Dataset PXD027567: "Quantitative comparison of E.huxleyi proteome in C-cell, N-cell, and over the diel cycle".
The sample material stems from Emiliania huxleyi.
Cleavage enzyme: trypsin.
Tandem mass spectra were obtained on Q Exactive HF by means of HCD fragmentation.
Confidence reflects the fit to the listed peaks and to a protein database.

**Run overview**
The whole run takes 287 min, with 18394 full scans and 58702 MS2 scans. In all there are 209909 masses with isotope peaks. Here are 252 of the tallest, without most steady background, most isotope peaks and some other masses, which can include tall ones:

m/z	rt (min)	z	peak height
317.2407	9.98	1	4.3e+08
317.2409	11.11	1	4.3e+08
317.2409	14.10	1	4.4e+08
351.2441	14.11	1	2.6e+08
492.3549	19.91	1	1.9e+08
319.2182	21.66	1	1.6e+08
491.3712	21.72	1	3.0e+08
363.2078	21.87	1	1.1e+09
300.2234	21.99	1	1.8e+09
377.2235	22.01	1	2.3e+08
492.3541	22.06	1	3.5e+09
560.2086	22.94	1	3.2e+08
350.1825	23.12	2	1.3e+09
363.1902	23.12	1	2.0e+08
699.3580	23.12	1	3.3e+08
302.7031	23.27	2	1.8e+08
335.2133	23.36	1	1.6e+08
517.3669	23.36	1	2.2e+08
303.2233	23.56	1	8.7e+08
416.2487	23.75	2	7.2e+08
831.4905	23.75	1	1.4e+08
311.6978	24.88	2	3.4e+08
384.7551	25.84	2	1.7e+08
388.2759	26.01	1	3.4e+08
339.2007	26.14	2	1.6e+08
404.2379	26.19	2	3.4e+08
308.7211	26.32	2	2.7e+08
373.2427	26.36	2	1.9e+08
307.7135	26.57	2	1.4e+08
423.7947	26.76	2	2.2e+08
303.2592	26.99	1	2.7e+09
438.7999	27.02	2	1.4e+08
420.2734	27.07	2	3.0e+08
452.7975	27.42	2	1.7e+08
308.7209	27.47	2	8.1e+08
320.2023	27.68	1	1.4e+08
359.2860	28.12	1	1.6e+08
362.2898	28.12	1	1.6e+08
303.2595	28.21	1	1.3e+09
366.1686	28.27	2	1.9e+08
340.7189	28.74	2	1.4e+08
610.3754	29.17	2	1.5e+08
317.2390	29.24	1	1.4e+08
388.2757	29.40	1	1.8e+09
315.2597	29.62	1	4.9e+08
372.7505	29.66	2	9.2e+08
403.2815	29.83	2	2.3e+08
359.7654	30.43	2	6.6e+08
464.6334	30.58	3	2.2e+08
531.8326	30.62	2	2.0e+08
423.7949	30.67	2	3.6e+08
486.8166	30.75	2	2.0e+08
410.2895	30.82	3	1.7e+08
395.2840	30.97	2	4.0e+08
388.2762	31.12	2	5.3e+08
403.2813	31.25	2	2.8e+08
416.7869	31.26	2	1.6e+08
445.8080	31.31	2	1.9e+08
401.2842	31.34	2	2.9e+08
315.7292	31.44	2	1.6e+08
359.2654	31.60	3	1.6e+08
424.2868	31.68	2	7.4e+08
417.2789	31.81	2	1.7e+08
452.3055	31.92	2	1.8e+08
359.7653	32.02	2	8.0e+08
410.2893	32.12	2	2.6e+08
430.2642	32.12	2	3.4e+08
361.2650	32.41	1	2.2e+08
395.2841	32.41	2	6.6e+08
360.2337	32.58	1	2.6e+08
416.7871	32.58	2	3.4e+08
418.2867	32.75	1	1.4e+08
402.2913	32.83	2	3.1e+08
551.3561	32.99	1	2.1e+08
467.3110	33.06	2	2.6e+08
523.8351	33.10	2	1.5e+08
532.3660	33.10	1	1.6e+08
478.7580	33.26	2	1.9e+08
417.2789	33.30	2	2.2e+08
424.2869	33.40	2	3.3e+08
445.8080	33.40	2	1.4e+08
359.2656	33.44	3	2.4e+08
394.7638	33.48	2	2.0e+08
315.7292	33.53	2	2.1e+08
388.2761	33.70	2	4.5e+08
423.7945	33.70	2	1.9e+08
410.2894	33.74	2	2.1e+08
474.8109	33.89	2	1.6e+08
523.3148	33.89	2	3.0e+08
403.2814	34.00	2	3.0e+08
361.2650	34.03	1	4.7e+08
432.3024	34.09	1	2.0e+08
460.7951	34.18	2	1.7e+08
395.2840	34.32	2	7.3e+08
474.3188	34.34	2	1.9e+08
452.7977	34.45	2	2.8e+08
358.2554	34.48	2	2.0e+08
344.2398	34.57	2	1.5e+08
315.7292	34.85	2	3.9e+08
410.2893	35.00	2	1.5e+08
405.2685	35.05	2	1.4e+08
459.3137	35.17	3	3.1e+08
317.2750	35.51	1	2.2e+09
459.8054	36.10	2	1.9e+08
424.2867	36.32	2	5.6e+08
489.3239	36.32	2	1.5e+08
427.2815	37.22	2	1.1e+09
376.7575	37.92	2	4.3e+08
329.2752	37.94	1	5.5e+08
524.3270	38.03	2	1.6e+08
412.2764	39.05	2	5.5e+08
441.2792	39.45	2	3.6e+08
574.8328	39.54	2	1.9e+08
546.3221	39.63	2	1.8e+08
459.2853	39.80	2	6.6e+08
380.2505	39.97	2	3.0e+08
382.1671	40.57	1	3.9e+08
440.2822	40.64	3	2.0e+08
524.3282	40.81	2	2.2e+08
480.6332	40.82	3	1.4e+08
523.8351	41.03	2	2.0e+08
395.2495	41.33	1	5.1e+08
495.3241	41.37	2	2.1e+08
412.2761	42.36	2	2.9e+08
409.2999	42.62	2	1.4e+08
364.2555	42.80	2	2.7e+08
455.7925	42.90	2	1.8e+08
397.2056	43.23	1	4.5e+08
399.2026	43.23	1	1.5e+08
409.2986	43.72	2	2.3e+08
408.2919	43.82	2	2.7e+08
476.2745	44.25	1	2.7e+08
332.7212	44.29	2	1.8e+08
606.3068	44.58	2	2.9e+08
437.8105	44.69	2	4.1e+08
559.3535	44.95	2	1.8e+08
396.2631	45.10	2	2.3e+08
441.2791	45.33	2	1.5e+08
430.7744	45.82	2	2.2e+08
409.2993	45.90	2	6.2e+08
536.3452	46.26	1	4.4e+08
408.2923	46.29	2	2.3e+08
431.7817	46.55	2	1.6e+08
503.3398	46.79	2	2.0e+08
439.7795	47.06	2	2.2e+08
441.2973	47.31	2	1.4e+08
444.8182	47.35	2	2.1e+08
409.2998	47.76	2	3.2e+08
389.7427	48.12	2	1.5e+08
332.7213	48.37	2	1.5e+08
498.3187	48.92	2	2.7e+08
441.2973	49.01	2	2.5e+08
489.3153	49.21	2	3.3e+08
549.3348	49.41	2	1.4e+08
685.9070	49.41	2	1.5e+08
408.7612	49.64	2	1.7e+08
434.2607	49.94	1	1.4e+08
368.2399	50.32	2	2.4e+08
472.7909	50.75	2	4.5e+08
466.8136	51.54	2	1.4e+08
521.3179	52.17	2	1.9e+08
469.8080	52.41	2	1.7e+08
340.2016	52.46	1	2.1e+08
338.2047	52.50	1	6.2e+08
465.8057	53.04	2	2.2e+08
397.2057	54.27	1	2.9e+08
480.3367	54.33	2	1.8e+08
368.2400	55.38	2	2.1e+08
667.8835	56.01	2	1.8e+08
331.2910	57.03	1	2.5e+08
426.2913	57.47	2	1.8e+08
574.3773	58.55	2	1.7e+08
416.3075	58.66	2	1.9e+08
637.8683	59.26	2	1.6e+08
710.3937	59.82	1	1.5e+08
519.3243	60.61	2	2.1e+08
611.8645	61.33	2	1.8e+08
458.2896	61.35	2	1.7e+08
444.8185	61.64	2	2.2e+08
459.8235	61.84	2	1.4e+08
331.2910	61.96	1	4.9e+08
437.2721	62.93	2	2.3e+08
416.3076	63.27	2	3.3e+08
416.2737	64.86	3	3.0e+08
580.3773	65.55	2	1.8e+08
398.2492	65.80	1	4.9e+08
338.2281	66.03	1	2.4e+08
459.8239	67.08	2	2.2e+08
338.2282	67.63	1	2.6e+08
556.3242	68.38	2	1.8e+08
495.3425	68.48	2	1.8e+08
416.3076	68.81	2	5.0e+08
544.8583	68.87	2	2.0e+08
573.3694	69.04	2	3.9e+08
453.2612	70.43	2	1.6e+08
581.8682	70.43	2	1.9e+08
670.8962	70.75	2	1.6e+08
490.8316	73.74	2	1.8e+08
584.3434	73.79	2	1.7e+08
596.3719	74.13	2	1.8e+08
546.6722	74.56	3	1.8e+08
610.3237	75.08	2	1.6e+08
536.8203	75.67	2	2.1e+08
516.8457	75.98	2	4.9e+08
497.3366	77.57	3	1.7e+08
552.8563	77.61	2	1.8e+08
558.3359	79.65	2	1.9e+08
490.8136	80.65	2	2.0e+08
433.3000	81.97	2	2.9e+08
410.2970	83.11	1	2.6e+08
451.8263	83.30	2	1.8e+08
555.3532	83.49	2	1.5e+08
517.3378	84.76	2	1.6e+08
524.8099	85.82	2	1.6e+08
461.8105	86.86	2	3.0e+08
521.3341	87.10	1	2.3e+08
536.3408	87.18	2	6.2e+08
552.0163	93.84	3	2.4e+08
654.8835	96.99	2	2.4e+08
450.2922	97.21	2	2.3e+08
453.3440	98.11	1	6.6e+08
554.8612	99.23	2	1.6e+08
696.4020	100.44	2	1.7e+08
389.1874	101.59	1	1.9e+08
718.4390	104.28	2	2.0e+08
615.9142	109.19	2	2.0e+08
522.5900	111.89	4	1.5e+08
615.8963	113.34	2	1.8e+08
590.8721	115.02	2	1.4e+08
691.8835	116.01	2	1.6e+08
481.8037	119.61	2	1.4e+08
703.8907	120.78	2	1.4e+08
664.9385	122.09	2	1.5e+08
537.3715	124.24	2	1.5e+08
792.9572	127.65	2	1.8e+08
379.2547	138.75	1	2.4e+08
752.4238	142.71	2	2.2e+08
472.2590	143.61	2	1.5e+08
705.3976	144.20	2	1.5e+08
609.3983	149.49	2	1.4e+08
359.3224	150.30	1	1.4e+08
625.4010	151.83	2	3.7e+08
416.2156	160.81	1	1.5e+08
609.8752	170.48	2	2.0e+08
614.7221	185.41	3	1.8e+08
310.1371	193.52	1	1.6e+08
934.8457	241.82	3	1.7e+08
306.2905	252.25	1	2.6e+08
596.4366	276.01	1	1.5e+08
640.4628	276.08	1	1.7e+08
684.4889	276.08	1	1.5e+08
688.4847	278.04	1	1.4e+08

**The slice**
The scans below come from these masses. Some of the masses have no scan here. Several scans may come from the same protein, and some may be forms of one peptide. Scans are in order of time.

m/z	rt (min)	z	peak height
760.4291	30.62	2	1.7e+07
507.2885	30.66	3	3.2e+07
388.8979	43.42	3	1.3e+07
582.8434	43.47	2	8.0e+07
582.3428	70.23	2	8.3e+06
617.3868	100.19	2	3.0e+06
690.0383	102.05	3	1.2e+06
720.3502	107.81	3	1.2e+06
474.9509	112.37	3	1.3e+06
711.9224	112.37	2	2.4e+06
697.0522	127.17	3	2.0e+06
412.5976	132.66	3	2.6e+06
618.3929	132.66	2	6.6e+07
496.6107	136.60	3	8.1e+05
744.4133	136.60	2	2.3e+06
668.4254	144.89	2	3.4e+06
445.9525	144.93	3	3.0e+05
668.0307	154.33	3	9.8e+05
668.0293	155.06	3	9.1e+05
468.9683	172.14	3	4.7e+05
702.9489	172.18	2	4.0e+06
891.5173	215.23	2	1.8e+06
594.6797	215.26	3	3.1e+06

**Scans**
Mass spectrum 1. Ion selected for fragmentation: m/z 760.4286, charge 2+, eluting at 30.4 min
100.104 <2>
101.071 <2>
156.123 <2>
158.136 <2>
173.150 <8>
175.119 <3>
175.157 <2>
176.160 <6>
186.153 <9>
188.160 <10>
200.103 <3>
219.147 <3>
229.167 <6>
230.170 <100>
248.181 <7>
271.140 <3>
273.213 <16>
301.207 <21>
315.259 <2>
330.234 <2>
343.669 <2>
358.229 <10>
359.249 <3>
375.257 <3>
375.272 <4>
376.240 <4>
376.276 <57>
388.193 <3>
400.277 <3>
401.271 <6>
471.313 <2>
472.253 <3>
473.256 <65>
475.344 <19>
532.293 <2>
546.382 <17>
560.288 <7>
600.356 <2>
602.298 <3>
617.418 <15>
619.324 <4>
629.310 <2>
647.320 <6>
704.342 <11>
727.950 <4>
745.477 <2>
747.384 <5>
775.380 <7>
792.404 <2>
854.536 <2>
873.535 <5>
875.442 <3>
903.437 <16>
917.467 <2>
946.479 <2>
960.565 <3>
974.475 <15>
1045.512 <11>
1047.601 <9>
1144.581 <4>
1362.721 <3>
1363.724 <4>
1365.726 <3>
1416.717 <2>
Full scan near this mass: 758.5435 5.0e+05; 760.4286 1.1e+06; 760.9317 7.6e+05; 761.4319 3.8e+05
What each peak is: 376.276: y1+ +K(tmt), 475.344: y2+ +V, 546.382: y3+ +A, 617.418: y4+ +A, 745.477: y5+ +Q, 873.535: y7+ +GA, 960.565: y8+ +S, 1047.601: y9+ +S, 301.207: b1+ +(tmt)-A, 358.229: b2+ +G, 473.256: b3+ +D, 560.288: b4+ +S, 647.320: b5+ +S, 704.342: b6+ +G, 775.380: b7+ +A, 903.437: b8+ +Q, 974.475: b9+ +A, 1045.512: b10+ +A, 1144.581: b11+ +V, 359.249: y1-NH3+, 629.310: b5-H2O+, 273.213: a1+, 330.234: a2+, 532.293: a4+, 619.324: a5+, 747.384: a7+, 875.442: a8+, 946.479: a9+, 200.103: AQ internal, 271.140: AQA internal, 101.071: Imm-Q, 230.170: cleaved tag
Peptide call: (tmt)-AGDSSGAQAAVK(tmt)
Estimated probability: 0.99

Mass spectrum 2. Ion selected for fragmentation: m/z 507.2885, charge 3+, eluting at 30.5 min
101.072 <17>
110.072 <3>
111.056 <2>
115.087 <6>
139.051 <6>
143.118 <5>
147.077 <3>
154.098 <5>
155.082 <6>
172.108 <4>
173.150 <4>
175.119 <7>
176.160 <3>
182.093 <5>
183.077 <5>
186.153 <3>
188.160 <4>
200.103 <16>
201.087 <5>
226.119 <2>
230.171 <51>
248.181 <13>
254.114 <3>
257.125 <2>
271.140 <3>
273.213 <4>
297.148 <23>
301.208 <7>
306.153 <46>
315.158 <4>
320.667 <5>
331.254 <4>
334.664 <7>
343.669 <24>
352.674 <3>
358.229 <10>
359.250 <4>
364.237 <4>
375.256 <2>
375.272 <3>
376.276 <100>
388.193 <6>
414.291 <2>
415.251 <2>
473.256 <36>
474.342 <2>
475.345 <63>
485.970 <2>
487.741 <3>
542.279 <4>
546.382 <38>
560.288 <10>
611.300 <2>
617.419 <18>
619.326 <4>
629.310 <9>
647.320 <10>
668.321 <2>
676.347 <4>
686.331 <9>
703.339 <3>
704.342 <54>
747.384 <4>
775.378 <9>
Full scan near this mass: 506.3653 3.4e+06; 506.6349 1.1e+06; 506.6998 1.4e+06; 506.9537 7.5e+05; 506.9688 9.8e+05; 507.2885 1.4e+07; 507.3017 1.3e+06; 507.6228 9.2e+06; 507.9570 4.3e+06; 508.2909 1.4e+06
The same neutral mass as scan 1, at another charge and at about the same time. Recurring here: scan 1's b4+, b5+, b6+, b7+, y1+, y2+, y3+ and y4+.
What each peak is: 376.276: y1+ +K(tmt), 475.345: y2+ +V, 546.382: y3+ +A, 617.419: y4+ +A, 301.208: b1+ +(tmt)-A, 358.229: b2+ +G, 473.256: b3+ +D, 560.288: b4+ +S, 647.320: b5+ +S, 704.342: b6+ +G, 775.378: b7+ +A, 359.250: y1-NH3+, 542.279: b4-H2O+, 629.310: b5-H2O+, 686.331: b6-H2O+, 273.213: a1+, 619.326: a5+, 676.347: a6+, 747.384: a7+, 172.108: AQ-CO internal, 200.103: AQ internal, 257.125: GAQ internal, 271.140: AQA internal, 101.072: Imm-Q, 230.171: cleaved tag
Peptide call: (tmt)-AGDSSGAQAAVK(tmt)
Estimated probability: 0.99

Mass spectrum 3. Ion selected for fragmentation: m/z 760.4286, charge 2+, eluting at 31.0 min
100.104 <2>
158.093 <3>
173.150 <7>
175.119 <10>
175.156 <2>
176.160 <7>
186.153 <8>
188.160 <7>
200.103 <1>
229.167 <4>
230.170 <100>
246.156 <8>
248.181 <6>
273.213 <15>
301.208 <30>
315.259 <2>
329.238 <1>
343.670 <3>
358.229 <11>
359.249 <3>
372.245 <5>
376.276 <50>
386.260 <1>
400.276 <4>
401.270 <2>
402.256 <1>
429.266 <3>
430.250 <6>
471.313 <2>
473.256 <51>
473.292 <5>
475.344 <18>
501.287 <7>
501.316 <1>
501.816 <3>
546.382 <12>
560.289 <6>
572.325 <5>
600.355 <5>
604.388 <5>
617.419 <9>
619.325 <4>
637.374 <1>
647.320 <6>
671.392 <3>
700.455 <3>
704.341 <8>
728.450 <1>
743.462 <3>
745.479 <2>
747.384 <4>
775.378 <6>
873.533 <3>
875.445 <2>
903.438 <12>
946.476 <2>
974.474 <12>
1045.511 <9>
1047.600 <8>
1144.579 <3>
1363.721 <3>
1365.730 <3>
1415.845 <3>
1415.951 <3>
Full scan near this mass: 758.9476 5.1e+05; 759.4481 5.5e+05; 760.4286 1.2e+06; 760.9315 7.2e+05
The same precursor as scan 1. Shared peaks include that scan's b11+, y1+, y2+, y3+, y4+, y5+, y7+ and y9+.
What each peak is: 376.276: y1+ +K(tmt), 475.344: y2+ +V, 546.382: y3+ +A, 617.419: y4+ +A, 745.479: y5+ +Q, 873.533: y7+ +GA, 1047.600: y9+ +SS, 301.208: b1+ +(tmt)-A, 358.229: b2+ +G, 473.256: b3+ +D, 560.289: b4+ +S, 647.320: b5+ +S, 704.341: b6+ +G, 775.378: b7+ +A, 903.438: b8+ +Q, 974.474: b9+ +A, 1045.511: b10+ +A, 1144.579: b11+ +V, 359.249: y1-NH3+, 728.450: y5-NH3+, 273.213: a1+, 619.325: a5+, 747.384: a7+, 875.445: a8+, 946.476: a9+, 200.103: AQ internal, 230.170: cleaved tag
Peptide call: (tmt)-AGDSSGAQAAVK(tmt)
Estimated probability: 0.99

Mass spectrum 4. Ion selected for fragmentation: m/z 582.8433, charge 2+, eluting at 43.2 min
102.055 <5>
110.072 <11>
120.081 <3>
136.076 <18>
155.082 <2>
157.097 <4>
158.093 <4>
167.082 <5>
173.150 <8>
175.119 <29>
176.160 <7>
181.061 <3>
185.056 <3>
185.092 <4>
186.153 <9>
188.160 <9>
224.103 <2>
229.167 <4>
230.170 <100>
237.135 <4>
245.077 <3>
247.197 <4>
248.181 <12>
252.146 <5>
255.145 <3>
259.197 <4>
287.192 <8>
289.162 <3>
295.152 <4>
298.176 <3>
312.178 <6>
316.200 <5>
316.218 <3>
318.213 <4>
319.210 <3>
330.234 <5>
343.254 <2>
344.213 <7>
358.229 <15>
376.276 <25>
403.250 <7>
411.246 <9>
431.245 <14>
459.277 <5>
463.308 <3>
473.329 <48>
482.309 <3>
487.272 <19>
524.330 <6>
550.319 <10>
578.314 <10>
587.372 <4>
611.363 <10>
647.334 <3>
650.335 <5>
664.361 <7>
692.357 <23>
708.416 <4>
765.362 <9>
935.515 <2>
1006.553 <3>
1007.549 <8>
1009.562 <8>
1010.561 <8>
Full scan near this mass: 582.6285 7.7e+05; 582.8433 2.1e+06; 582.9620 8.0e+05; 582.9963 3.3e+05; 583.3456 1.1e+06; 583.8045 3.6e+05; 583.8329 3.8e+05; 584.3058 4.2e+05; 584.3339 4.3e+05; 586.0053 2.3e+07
What each peak is: 376.276: y1+ +K(tmt), 473.329: y2+ +P, 587.372: y3+ +N, 287.192: b1+ +(tmt)-G, 344.213: b2+ +G, 431.245: b3+ +S, 578.314: b4+ +F, 692.357: b5+ +N, 259.197: a1+, 316.218: a2+, 403.250: a3+, 550.319: a4+, 664.361: a5+, 120.081: Imm-F, 230.170: cleaved tag
Peptide call: (tmt)-GGSFNPK(tmt)
Estimated probability: 0.99

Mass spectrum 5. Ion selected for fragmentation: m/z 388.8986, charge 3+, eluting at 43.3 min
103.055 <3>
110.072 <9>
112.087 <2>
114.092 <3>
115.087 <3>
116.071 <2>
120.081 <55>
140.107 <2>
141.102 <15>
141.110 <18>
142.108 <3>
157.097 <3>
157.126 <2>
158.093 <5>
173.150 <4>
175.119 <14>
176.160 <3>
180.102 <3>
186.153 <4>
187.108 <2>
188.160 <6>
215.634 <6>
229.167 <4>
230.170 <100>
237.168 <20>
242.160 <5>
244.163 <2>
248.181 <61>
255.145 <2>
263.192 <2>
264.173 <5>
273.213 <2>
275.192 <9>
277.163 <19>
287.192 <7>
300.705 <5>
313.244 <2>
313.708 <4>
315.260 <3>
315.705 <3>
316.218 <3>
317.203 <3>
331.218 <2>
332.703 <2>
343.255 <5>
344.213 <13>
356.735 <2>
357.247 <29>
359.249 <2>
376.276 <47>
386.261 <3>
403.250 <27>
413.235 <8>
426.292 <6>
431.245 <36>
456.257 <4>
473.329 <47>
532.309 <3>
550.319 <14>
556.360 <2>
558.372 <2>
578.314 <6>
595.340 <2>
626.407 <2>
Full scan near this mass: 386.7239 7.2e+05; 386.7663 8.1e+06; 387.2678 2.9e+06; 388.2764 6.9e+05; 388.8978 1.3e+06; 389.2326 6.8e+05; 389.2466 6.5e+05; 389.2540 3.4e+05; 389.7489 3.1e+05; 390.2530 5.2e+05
Same neutral mass as scan 4, at another charge and at about the same time. Recurring here: scan 4's b1+, b2+, b3+, b4+, y1+ and y2+.
What each peak is: 376.276: y1+ +K(tmt), 473.329: y2+ +P, 237.168: y2++, 287.192: b1+ +(tmt)-G, 344.213: b2+ +G, 431.245: b3+ +S, 578.314: b4+ +F, 359.249: y1-NH3+, 413.235: b3-H2O+, 316.218: a2+, 403.250: a3+, 550.319: a4+, 120.081: Imm-F, 230.170: cleaved tag
Peptide call: (tmt)-GGSFNPK(tmt)
Estimated probability: 0.98

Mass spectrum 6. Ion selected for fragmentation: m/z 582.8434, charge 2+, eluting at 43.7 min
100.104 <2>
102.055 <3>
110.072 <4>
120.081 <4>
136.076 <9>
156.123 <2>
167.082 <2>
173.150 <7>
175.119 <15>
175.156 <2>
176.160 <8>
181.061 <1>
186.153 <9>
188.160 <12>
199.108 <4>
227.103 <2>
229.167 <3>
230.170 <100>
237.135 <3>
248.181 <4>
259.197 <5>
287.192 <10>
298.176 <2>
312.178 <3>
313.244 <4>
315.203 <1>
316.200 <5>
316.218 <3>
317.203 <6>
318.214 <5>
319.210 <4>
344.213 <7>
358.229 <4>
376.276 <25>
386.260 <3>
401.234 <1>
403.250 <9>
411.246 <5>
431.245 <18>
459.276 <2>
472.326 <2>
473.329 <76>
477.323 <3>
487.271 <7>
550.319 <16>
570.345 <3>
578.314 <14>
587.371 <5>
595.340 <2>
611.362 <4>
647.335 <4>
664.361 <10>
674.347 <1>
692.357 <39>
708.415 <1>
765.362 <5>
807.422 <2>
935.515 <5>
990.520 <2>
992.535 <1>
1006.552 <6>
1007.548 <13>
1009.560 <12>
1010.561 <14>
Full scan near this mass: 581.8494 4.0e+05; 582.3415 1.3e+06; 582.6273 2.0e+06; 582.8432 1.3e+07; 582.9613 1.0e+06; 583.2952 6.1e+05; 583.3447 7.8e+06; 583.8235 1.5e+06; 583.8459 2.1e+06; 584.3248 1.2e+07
Same precursor as scan 4. Shared peaks include that scan's b1+, b2+, b3+, b4+, b5+, y1+, y2+ and y3+.
What each peak is: 376.276: y1+ +K(tmt), 473.329: y2+ +P, 587.371: y3+ +N, 287.192: b1+ +(tmt)-G, 344.213: b2+ +G, 431.245: b3+ +S, 578.314: b4+ +F, 692.357: b5+ +N, 570.345: y3-NH3+, 674.347: b5-H2O+, 259.197: a1+, 316.218: a2+, 403.250: a3+, 550.319: a4+, 664.361: a5+, 120.081: Imm-F, 230.170: cleaved tag
Peptide call: (tmt)-GGSFNPK(tmt)
Estimated probability: 0.99

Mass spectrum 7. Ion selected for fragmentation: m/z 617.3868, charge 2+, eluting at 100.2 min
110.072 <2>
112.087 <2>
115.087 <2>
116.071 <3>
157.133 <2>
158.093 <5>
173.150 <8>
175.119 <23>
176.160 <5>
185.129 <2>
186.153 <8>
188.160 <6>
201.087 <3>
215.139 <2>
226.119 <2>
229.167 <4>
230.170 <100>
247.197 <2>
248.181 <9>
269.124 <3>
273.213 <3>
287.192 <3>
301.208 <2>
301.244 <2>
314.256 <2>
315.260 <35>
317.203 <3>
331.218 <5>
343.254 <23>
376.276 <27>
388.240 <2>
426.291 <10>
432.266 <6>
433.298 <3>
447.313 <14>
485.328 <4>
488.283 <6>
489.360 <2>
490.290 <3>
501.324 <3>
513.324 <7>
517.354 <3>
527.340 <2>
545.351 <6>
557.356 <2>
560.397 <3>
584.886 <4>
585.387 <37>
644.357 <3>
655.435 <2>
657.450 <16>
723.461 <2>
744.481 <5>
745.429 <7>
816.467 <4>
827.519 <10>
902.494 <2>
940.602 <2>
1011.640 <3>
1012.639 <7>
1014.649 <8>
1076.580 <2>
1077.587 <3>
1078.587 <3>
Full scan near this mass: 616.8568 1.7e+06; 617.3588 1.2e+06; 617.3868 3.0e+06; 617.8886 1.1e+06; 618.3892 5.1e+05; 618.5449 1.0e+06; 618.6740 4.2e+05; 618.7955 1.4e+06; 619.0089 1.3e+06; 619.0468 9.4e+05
What each peak is: 376.276: y1+ +K(tmt), 447.313: y2+ +A, 560.397: y3+ +L, 657.450: y4+ +P, 744.481: y5+ +S, 343.254: b1+ +(tmt)-I, 490.290: b2+ +M(ox), 827.519: y6-CH4SO+, 426.291: b2-CH4SO+, 513.324: b3-CH4SO+, 723.461: b5-CH4SO+, 315.260: a1+, 585.387: precursor-CH4SO++, 230.170: cleaved tag
Peptide call: (tmt)-IM(ox)SPLAK(tmt)
Estimated probability: 0.99

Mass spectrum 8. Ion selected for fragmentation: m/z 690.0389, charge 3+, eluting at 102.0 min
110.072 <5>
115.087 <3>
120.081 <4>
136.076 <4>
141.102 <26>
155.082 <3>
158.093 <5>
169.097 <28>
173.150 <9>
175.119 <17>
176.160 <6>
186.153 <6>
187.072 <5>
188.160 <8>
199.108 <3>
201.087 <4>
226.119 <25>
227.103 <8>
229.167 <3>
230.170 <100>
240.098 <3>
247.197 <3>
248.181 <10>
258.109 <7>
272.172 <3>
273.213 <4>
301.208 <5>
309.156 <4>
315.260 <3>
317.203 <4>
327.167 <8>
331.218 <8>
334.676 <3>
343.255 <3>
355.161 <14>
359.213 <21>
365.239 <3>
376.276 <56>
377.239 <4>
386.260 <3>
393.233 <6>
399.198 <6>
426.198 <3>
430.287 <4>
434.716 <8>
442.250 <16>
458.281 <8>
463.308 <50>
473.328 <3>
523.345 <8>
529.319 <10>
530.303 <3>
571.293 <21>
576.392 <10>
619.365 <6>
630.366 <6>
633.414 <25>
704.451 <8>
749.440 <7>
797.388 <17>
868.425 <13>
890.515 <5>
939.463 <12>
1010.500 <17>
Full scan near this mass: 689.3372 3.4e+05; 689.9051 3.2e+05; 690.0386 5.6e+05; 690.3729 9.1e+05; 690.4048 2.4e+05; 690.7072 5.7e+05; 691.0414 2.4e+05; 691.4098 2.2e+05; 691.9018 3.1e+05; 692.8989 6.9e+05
What each peak is: 376.276: y1+ +K(tmt), 463.308: y2+ +S, 576.392: y3+ +L, 633.414: y4+ +G, 704.451: y5+ +A, 890.515: y7+ +GE, 442.250: b2+ +(tmt)-PD, 571.293: b3+ +E, 797.388: b5+ +PE, 868.425: b6+ +A, 939.463: b7+ +A, 1010.500: b8+ +A, 226.119: PAG internal, 240.098: AGE-H2O internal, 258.109: AGE internal, 355.161: PAGE internal, 426.198: PAGEA internal, 230.170: cleaved tag
Peptide call: (tmt)-PDEPEAAAPAGEAGLSK(tmt)
Estimated probability: 0.99

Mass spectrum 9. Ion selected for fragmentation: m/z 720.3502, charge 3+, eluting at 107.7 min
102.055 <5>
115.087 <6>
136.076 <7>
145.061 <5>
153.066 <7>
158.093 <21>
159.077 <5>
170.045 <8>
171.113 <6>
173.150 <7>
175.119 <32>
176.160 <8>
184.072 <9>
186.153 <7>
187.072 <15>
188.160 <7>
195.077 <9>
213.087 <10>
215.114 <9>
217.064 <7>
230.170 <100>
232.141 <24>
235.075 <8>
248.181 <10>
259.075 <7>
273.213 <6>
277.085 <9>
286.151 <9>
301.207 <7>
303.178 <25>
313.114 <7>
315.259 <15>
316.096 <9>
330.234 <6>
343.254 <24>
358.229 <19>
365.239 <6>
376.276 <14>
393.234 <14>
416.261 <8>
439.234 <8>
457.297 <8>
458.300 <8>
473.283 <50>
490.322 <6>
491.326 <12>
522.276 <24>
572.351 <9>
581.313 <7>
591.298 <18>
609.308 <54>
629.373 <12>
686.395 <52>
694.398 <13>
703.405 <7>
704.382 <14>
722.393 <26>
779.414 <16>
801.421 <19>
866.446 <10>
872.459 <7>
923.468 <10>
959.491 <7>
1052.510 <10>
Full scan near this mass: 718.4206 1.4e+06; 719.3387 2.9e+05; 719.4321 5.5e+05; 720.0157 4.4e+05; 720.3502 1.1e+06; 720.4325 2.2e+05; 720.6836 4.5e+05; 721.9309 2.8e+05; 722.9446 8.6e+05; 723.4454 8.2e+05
What each peak is: 175.119: y1+ +R, 232.141: y2+ +G, 303.178: y3+ +A, 416.261: y4+ +L, 473.283: y5+ +G, 572.351: y6+ +V, 629.373: y7+ +G, 686.395: y8+ +G, 801.421: y9+ +D, 872.459: y10+ +A, 959.491: y11+ +S, 393.234: b1+ +(tmt)-Y, 522.276: b2+ +E, 609.308: b3+ +S, 722.393: b4+ +I, 779.414: b5+ +G, 866.446: b6+ +S, 923.468: b7+ +G, 1052.510: b8+ +E, 158.093: y1-NH3+, 215.114: y2-NH3+, 286.151: y3-NH3+, 591.298: b3-H2O+, 704.382: b4-H2O+, 365.239: a1+, 581.313: a3+, 694.398: a4+, 145.061: GS internal, 159.077: SA internal, 171.113: IG internal, 187.072: GE internal, 217.064: M(ox)S-H2O internal, 235.075: M(ox)S internal, 259.075: EM(ox)-H2O internal, 277.085: EM(ox) internal, 102.055: Imm-E, 136.076: Imm-Y, 230.170: cleaved tag
Peptide call: (tmt)-YESIGSGEM(ox)SADGGVGLAGR with an M+1 precursor
Estimated probability: 0.99

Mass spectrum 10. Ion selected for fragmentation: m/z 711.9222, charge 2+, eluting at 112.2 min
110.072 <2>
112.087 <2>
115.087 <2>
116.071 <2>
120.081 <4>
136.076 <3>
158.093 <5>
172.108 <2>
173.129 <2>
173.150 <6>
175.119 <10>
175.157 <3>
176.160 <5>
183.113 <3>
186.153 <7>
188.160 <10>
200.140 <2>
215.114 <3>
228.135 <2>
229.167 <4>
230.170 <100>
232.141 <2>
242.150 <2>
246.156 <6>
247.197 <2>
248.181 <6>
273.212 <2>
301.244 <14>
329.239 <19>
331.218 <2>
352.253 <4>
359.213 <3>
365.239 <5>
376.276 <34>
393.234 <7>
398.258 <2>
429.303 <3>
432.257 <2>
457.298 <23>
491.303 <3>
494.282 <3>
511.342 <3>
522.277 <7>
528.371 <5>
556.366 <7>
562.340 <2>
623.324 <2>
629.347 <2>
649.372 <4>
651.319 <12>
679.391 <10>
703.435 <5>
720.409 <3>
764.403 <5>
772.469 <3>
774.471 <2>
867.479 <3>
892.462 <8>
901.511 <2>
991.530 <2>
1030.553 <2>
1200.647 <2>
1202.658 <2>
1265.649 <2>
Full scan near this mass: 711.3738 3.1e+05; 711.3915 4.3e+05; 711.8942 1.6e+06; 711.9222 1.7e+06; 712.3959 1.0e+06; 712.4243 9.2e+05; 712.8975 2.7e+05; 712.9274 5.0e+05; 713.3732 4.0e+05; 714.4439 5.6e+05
What each peak is: 376.276: y1+ +K(tmt), 491.303: y2+ +D, 562.340: y3+ +A, 649.372: y4+ +S, 720.409: y5+ +A, 867.479: y6+ +F, 329.239: b1+ +(tmt)-V, 457.298: b2+ +Q, 556.366: b3+ +V, 703.435: b4+ +F, 774.471: b5+ +A, 301.244: a1+, 429.303: a2+, 528.371: a3+, 120.081: Imm-F, 230.170: cleaved tag
Peptide call: (tmt)-VQVFASADK(tmt)
Estimated probability: 0.99
Apparently also in the isolation window: (tmt)-YEELQVTVGR, charge 2, m/z 711.89; its peaks: 175.119: y1+, 232.141: y2+, 432.257: y4+, 522.277: b2+, 651.319: b3+, 764.403: b4+, 772.469: y7+, 892.462: b5+, 901.511: y8+, 991.530: b6+, 1030.553: y9+

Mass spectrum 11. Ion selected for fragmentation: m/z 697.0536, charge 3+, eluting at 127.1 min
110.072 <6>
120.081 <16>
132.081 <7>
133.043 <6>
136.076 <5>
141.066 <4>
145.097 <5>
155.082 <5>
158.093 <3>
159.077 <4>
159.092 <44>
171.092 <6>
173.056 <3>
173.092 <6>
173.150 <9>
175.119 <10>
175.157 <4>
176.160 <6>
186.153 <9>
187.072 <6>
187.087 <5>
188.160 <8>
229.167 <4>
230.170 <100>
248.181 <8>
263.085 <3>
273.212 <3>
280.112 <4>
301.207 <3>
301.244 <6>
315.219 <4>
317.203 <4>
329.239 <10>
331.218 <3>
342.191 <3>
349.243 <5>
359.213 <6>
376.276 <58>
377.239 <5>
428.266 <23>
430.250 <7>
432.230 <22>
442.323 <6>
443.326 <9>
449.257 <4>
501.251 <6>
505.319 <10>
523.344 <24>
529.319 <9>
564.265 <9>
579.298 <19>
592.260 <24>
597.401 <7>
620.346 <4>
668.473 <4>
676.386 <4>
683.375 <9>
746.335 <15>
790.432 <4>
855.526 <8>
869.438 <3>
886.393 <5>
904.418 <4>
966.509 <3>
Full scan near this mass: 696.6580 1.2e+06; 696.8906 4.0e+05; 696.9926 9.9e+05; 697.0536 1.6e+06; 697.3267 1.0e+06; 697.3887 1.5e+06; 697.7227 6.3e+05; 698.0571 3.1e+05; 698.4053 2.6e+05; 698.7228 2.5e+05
What each peak is: 376.276: y1+ +K(tmt), 505.319: y2+ +E, 620.346: y3+ +D, 377.239: b1+ +(tmt)-F, 579.298: b3+ +SD, 349.243: a1+, 120.081: Imm-F, 136.076: Imm-Y, 230.170: cleaved tag
Peptide call: (tmt)-FSDYAGLEK(tmt)DEK(tmt)
Estimated probability: 0.90

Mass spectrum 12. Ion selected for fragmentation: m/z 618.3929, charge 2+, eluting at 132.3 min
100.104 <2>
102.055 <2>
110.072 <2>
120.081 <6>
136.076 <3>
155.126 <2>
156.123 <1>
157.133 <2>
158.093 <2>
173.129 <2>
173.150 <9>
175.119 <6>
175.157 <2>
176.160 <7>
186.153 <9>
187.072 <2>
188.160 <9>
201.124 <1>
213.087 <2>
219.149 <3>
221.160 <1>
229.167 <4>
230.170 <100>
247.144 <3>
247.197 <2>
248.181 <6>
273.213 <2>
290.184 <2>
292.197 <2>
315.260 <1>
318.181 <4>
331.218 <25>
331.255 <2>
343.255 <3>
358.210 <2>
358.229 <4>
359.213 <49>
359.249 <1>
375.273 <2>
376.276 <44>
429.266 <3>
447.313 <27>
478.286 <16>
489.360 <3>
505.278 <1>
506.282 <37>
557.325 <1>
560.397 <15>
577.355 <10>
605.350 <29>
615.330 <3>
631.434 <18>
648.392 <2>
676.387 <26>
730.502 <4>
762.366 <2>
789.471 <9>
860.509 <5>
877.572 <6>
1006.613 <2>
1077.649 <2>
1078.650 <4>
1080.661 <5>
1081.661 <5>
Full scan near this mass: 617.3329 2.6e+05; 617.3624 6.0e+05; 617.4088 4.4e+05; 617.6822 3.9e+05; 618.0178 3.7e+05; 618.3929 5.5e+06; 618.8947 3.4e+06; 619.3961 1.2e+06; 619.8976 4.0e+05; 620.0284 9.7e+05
What each peak is: 376.276: y1+ +K(tmt), 447.313: y2+ +A, 560.397: y3+ +L, 631.434: y4+ +A, 730.502: y5+ +V, 877.572: y6+ +F, 359.213: b1+ +(tmt)-E, 506.282: b2+ +F, 605.350: b3+ +V, 676.387: b4+ +A, 789.471: b5+ +L, 860.509: b6+ +A, 359.249: y1-NH3+, 331.218: a1+, 478.286: a2+, 577.355: a3+, 648.392: a4+, 219.149: FV-CO internal, 247.144: FV internal, 318.181: FVA internal, 102.055: Imm-E, 120.081: Imm-F, 230.170: cleaved tag
Peptide call: (tmt)-EFVALAK(tmt)
Estimated probability: 0.99

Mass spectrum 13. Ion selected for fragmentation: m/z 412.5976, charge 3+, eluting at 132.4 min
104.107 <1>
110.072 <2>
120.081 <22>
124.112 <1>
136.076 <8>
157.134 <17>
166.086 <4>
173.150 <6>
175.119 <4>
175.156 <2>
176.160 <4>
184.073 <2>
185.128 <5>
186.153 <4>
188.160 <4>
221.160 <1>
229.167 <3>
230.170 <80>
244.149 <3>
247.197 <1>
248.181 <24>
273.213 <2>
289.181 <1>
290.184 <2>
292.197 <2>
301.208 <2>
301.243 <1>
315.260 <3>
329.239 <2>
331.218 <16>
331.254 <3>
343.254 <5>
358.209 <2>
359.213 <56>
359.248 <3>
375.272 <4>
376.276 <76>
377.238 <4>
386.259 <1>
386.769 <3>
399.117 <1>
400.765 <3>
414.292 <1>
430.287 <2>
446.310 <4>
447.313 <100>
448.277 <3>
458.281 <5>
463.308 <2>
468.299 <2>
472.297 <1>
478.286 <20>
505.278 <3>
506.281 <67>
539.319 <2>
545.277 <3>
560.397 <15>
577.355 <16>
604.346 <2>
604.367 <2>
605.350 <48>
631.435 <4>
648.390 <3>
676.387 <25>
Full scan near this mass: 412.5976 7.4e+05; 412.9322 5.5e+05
The same neutral mass as scan 12, at another charge and at about the same time. Recurring here: that scan's b1+, b2+, b3+, b4+, y1+, y2+, y3+ and y4+.
What each peak is: 376.276: y1+ +K(tmt), 447.313: y2+ +A, 560.397: y3+ +L, 631.435: y4+ +A, 359.213: b1+ +(tmt)-E, 506.281: b2+ +F, 605.350: b3+ +V, 676.387: b4+ +A, 359.248: y1-NH3+, 430.287: y2-NH3+, 331.218: a1+, 478.286: a2+, 577.355: a3+, 648.390: a4+, 157.134: AL-CO internal, 185.128: AL internal, 120.081: Imm-F, 230.170: cleaved tag
Peptide call: (tmt)-EFVALAK(tmt)
Estimated probability: 0.98

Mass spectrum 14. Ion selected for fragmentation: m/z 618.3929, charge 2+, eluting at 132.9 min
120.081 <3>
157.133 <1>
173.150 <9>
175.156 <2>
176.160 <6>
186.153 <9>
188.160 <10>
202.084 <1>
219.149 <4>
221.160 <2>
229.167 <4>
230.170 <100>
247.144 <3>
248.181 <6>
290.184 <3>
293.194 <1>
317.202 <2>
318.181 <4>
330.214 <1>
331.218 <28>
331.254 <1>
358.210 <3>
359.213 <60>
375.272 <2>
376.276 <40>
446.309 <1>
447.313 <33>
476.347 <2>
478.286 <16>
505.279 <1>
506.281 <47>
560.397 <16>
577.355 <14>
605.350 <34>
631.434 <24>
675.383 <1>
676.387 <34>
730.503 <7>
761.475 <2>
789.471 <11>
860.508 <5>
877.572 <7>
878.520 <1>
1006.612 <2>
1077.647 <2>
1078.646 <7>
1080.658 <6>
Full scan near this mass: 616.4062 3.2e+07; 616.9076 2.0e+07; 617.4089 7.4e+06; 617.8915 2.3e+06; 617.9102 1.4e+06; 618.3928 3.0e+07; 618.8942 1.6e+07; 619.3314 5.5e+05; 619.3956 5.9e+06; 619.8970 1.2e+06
Same precursor as scan 12. The peaks in common include that scan's b5+, b6+, y1+, y2+, y3+, y4+, y5+ and y6+.
What each peak is: 376.276: y1+ +K(tmt), 447.313: y2+ +A, 560.397: y3+ +L, 631.434: y4+ +A, 730.503: y5+ +V, 877.572: y6+ +F, 359.213: b1+ +(tmt)-E, 506.281: b2+ +F, 605.350: b3+ +V, 676.387: b4+ +A, 789.471: b5+ +L, 860.508: b6+ +A, 331.218: a1+, 478.286: a2+, 577.355: a3+, 761.475: a5+, 219.149: FV-CO internal, 247.144: FV internal, 318.181: FVA internal, 120.081: Imm-F, 230.170: cleaved tag
Peptide call: (tmt)-EFVALAK(tmt)
Estimated probability: 0.99

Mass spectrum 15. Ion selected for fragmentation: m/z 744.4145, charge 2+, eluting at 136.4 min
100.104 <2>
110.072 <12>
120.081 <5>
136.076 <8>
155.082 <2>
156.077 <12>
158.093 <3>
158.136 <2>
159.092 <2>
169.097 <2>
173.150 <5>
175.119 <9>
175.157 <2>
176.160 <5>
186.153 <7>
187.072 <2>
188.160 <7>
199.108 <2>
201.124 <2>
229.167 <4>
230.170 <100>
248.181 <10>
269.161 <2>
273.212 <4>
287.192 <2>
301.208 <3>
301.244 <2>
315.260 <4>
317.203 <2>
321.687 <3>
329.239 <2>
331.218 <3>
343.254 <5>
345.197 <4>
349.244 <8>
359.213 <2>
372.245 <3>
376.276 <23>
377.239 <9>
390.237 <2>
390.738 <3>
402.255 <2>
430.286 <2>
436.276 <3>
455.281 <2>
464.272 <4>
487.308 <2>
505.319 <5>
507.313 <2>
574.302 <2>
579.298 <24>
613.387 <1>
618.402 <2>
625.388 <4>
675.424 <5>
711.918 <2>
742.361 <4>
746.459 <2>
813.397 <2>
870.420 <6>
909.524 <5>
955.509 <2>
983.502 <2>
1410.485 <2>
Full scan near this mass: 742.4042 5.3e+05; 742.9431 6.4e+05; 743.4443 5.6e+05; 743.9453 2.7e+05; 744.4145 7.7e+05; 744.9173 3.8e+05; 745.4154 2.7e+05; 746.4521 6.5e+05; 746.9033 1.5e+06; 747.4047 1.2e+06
Against scan 11, the neutral mass is about 601.32 Da lighter. Shared peaks include that scan's b1+, b3+, y1+ and y2+.
What each peak is: 376.276: y1+ +K(tmt), 505.319: y2+ +E, 618.402: y3+ +L, 675.424: y4+ +G, 746.459: y5+ +A, 909.524: y6+ +Y, 377.239: b1+ +(tmt)-F, 464.272: b2+ +S, 579.298: b3+ +D, 742.361: b4+ +Y, 813.397: b5+ +A, 870.420: b6+ +G, 983.502: b7+ +L, 487.308: y2-H2O+, 349.244: a1+, 436.276: a2+, 955.509: a7+, 120.081: Imm-F, 136.076: Imm-Y, 230.170: cleaved tag
Peptide call: (tmt)-FSDYAGLEK(tmt)
Estimated probability: 0.99

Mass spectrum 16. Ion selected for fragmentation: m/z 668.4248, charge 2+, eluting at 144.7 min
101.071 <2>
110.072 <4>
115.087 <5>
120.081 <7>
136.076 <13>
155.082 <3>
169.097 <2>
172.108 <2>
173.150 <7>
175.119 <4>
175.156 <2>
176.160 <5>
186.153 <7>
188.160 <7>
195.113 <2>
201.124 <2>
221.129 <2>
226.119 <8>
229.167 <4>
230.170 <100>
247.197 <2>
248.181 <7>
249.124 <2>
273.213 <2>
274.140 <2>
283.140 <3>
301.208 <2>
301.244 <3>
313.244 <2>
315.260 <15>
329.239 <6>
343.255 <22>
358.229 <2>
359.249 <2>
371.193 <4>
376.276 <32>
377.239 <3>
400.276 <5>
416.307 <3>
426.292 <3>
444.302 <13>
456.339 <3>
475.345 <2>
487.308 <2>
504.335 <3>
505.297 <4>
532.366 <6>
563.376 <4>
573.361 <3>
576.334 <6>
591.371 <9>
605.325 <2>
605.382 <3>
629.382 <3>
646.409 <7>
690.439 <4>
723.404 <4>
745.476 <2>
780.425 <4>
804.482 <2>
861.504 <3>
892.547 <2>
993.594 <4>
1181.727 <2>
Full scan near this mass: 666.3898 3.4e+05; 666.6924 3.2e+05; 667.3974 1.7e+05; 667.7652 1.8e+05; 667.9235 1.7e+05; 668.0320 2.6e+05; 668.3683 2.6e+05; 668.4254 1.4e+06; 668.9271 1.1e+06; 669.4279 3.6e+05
What each peak is: 376.276: y1+ +K(tmt), 475.345: y2+ +V, 532.366: y3+ +G, 646.409: y4+ +N, 745.476: y5+ +V, 892.547: y6+ +F, 993.594: y7+ +T, 343.255: b1+ +(tmt)-L, 444.302: b2+ +T, 591.371: b3+ +F, 690.439: b4+ +V, 804.482: b5+ +N, 861.504: b6+ +G, 359.249: y1-NH3+, 629.382: y4-NH3+, 426.292: b2-H2O+, 573.361: b3-H2O+, 315.260: a1+, 416.307: a2+, 563.376: a3+, 120.081: Imm-F, 230.170: cleaved tag
Peptide call: (tmt)-LTFVNGVK(tmt)
Estimated probability: 0.99
Apparently also in the isolation window: (tmt)-FQAFGPQYASATQK(tmt), charge 3, m/z 668.03; its peaks: 504.335: y2+, 505.297: b2+, 576.334: b3+, 605.382: y3+, 723.404: b4+, 780.425: b5+

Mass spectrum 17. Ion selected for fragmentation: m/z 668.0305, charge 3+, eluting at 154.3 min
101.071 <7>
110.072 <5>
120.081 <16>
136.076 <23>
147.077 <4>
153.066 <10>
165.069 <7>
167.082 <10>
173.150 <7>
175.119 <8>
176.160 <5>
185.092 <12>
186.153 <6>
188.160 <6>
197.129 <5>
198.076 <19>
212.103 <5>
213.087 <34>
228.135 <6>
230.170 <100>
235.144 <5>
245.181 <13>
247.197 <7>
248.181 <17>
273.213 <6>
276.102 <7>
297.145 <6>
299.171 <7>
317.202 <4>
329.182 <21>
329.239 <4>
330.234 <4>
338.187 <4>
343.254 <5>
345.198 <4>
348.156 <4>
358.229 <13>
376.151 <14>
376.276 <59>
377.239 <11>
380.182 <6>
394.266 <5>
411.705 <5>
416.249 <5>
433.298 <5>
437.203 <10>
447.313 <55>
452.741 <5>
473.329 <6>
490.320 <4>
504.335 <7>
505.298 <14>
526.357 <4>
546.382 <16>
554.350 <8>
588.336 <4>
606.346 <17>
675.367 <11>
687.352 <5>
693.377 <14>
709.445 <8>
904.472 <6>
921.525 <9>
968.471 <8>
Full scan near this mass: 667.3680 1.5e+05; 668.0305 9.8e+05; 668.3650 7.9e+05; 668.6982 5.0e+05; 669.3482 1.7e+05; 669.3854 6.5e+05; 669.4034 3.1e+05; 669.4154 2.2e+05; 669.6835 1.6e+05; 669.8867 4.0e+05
What each peak is: 376.276: y1+ +K(tmt), 447.313: y2+ +A, 546.382: y3+ +V, 709.445: y4+ +Y, 921.525: y6+ +PD, 377.239: b1+ +(tmt)-F, 505.298: b2+ +Q, 606.346: b3+ +T, 693.377: b4+ +S, 968.471: b6+ +M(ox)Q, 588.336: b3-H2O+, 675.367: b4-H2O+, 904.472: b6-CH4SO+, 376.151: PDY internal, 101.071: Imm-Q, 120.081: Imm-F, 136.076: Imm-Y, 230.170: cleaved tag
Peptide call: (tmt)-FQTSM(ox)QLPDYVAK(tmt)
Estimated probability: 0.99

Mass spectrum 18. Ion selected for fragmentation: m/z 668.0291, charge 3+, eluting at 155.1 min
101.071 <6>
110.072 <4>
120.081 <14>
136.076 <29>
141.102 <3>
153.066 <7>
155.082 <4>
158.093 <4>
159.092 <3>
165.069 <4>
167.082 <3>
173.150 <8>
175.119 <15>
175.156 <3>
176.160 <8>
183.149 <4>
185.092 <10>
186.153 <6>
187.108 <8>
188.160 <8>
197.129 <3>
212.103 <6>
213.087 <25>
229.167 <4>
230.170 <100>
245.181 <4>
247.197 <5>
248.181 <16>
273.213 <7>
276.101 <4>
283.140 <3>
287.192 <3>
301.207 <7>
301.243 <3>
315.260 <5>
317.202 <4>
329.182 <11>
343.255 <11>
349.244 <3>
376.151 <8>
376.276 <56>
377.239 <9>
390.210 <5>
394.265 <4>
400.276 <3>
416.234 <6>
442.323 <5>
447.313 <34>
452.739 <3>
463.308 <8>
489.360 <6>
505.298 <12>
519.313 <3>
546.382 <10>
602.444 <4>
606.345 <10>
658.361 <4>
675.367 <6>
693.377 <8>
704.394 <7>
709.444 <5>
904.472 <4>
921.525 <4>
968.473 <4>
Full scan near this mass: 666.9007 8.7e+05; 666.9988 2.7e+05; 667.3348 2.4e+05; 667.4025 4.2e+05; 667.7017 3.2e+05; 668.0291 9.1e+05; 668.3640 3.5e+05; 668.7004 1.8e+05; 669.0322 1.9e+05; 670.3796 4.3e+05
Same precursor as scan 17. The peaks in common include that scan's b3+, b4+, b6+, y1+, y2+, y3+, y4+ and y6+.
What each peak is: 376.276: y1+ +K(tmt), 447.313: y2+ +A, 546.382: y3+ +V, 709.444: y4+ +Y, 921.525: y6+ +PD, 377.239: b1+ +(tmt)-F, 505.298: b2+ +Q, 606.345: b3+ +T, 693.377: b4+ +S, 968.473: b6+ +M(ox)Q, 675.367: b4-H2O+, 904.472: b6-CH4SO+, 349.244: a1+, 376.151: PDY internal, 101.071: Imm-Q, 120.081: Imm-F, 136.076: Imm-Y, 230.170: cleaved tag
Peptide call: (tmt)-FQTSM(ox)QLPDYVAK(tmt)
Estimated probability: 0.99

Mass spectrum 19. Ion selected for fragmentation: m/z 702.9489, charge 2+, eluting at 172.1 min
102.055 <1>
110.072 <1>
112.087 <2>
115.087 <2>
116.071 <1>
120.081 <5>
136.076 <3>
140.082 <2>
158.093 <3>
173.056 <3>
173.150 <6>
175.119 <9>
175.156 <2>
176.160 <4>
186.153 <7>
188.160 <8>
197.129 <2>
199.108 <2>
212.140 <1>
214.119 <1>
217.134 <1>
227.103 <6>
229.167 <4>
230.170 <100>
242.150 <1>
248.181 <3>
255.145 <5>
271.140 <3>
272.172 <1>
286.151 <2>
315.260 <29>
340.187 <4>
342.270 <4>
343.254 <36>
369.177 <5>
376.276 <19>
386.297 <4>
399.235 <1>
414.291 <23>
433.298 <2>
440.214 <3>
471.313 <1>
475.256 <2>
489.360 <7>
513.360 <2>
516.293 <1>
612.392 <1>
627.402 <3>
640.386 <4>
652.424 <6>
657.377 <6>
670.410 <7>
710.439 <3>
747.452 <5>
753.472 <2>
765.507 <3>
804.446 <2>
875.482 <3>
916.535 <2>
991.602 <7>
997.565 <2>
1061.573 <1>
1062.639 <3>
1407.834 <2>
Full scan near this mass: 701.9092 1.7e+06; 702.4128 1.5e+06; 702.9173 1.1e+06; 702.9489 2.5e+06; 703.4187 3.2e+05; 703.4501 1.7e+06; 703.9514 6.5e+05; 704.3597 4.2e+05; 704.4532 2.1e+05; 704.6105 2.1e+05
What each peak is: 376.276: y1+ +K(tmt), 489.360: y2+ +L, 652.424: y3+ +Y, 765.507: y4+ +L, 991.602: y6+ +PE, 1062.639: y7+ +A, 343.254: b1+ +(tmt)-I, 414.291: b2+ +A, 640.386: b4+ +PE, 753.472: b5+ +L, 916.535: b6+ +Y, 315.260: a1+, 386.297: a2+, 612.392: a4+, 340.187: PEL internal, 102.055: Imm-E, 136.076: Imm-Y, 230.170: cleaved tag
Peptide call: (tmt)-IAPELYLK(tmt)
Estimated probability: 0.99

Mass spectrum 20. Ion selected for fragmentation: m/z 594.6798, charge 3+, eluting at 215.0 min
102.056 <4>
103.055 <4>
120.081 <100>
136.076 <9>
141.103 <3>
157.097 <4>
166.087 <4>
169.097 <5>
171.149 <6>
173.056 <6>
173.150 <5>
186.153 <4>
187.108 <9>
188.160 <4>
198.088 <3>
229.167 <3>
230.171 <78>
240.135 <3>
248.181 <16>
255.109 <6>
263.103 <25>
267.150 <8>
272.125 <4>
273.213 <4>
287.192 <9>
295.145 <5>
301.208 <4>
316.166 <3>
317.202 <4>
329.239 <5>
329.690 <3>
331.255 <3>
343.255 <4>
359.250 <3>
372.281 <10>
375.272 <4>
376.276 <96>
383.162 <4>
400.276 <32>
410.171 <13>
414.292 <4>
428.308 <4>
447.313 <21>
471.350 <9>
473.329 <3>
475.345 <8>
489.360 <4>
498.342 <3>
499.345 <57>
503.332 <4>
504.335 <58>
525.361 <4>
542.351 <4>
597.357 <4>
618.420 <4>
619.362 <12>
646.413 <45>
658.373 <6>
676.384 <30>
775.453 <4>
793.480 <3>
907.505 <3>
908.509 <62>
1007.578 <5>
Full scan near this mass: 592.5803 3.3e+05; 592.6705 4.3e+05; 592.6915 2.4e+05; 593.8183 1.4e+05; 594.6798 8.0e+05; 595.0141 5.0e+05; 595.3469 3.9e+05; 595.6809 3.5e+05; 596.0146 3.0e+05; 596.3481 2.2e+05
What each peak is: 376.276: y1+ +K(tmt), 447.313: y2+ +A, 504.335: y3+ +G, 619.362: y4+ +D, 676.384: y5+ +G, 775.453: y6+ +V, 287.192: b1+ +(tmt)-G, 400.276: b2+ +L, 499.345: b3+ +V, 646.413: b4+ +F, 793.480: b5+ +F, 908.509: b6+ +D, 1007.578: b7+ +V, 359.250: y1-NH3+, 658.373: y5-H2O+, 329.690: y5-H2O++, 372.281: a2+, 471.350: a3+, 618.420: a4+, 157.097: VG internal, 173.056: GD internal, 263.103: FD internal, 267.150: FF-CO internal, 272.125: VGD internal, 295.145: FF internal, 410.171: FFD internal, 120.081: Imm-F, 230.171: cleaved tag
Peptide call: (tmt)-GLVFFDVVGDGAK(tmt)
Estimated probability: 0.99

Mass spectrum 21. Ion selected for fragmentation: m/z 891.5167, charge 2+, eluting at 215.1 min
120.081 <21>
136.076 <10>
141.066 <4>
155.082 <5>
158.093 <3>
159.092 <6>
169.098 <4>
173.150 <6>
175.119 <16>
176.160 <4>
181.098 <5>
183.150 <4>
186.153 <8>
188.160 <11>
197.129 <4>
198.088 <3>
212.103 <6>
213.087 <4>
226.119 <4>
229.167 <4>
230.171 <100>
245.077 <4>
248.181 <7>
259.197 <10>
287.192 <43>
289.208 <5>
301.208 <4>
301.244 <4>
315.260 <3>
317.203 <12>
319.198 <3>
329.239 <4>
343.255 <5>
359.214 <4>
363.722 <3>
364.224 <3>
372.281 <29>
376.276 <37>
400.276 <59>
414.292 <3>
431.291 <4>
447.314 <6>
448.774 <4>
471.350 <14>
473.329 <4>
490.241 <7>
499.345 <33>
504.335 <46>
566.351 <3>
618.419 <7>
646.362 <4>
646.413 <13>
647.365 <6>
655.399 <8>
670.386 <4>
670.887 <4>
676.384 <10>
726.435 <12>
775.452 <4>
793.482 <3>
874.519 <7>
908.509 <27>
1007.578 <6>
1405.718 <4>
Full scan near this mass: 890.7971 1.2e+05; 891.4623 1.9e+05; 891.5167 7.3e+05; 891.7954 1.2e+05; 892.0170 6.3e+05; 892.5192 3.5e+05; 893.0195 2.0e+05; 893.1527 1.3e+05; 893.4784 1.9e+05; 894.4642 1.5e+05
Same neutral mass as scan 20, at another charge and at about the same time. The peaks in common include scan 20's b5+, b6+, b7+, y1+, y2+, y3+, y5+ and y6+.
What each peak is: 376.276: y1+ +K(tmt), 447.314: y2+ +A, 504.335: y3+ +G, 676.384: y5+ +GD, 775.452: y6+ +V, 874.519: y7+ +V, 287.192: b1+ +(tmt)-G, 400.276: b2+ +L, 499.345: b3+ +V, 646.413: b4+ +F, 793.482: b5+ +F, 908.509: b6+ +D, 1007.578: b7+ +V, 259.197: a1+, 372.281: a2+, 471.350: a3+, 618.419: a4+, 120.081: Imm-F, 230.171: cleaved tag
Peptide call: (tmt)-GLVFFDVVGDGAK(tmt)
Estimated probability: 0.99

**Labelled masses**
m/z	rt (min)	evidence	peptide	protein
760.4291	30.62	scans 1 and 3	(tmt)-AGDSSGAQAAVK(tmt)	Photosystem II Psb31 protein domain-containing protein (A0A7S3S662)
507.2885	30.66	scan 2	(tmt)-AGDSSGAQAAVK(tmt)	Photosystem II Psb31 protein domain-containing protein (A0A7S3S662)
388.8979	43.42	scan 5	(tmt)-GGSFNPK(tmt)	Photosystem II Psb31 protein domain-containing protein (A0A7S3S662)
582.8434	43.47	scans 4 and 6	(tmt)-GGSFNPK(tmt)	Photosystem II Psb31 protein domain-containing protein (A0A7S3S662)
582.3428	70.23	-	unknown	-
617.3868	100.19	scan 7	(tmt)-IM(ox)SPLAK(tmt)	lysine--tRNA ligase (R1DFC1)
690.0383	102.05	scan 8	(tmt)-PDEPEAAAPAGEAGLSK(tmt)	lysine--tRNA ligase (R1DFC1)
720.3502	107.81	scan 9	(tmt)-YESIGSGEM(ox)SADGGVGLAGR with an M+1 precursor	lysine--tRNA ligase (R1DFC1)
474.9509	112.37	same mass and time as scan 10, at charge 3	(tmt)-VQVFASADK(tmt)	lysine--tRNA ligase (R1DFC1)
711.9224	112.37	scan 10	(tmt)-VQVFASADK(tmt)	lysine--tRNA ligase (R1DFC1)
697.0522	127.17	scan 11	(tmt)-FSDYAGLEK(tmt)DEK(tmt)	lysine--tRNA ligase (R1DFC1)
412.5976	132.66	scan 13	(tmt)-EFVALAK(tmt)	Photosystem II Psb31 protein domain-containing protein (A0A7S3S662)
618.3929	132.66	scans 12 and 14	(tmt)-EFVALAK(tmt)	Photosystem II Psb31 protein domain-containing protein (A0A7S3S662)
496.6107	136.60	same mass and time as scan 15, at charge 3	(tmt)-FSDYAGLEK(tmt)	lysine--tRNA ligase (R1DFC1)
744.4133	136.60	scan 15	(tmt)-FSDYAGLEK(tmt)	lysine--tRNA ligase (R1DFC1)
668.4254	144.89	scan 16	(tmt)-LTFVNGVK(tmt)	lysine--tRNA ligase (R1DFC1)
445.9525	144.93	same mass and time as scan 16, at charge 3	(tmt)-LTFVNGVK(tmt)	lysine--tRNA ligase (R1DFC1)
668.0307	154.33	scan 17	(tmt)-FQTSM(ox)QLPDYVAK(tmt)	lysine--tRNA ligase (R1DFC1)
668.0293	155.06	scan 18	(tmt)-FQTSM(ox)QLPDYVAK(tmt)	lysine--tRNA ligase (R1DFC1)
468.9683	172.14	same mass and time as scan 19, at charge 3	(tmt)-IAPELYLK(tmt)	lysine--tRNA ligase (R1DFC1)
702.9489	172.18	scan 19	(tmt)-IAPELYLK(tmt)	lysine--tRNA ligase (R1DFC1)
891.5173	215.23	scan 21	(tmt)-GLVFFDVVGDGAK(tmt)	a variant or close relative of lysine--tRNA ligase (R1DFC1)
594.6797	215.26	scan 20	(tmt)-GLVFFDVVGDGAK(tmt)	a variant or close relative of lysine--tRNA ligase (R1DFC1)

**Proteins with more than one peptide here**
- Scans 1, 2, 3, 4, 5, 6, 12, 13 and 14: 3 peptides of Photosystem II Psb31 protein domain-containing protein (EHUX00137_LOCUS14896, A0A7S3S662). These scans cover residues 133-151 and 161-167 of its 198 residues.
- Scans 7, 8, 9, 10, 11, 15, 16, 17, 18, 19, 20 and 21: 10 peptides of lysine--tRNA ligase (EMIHUDRAFT_426543, R1DFC1) or of its close relatives.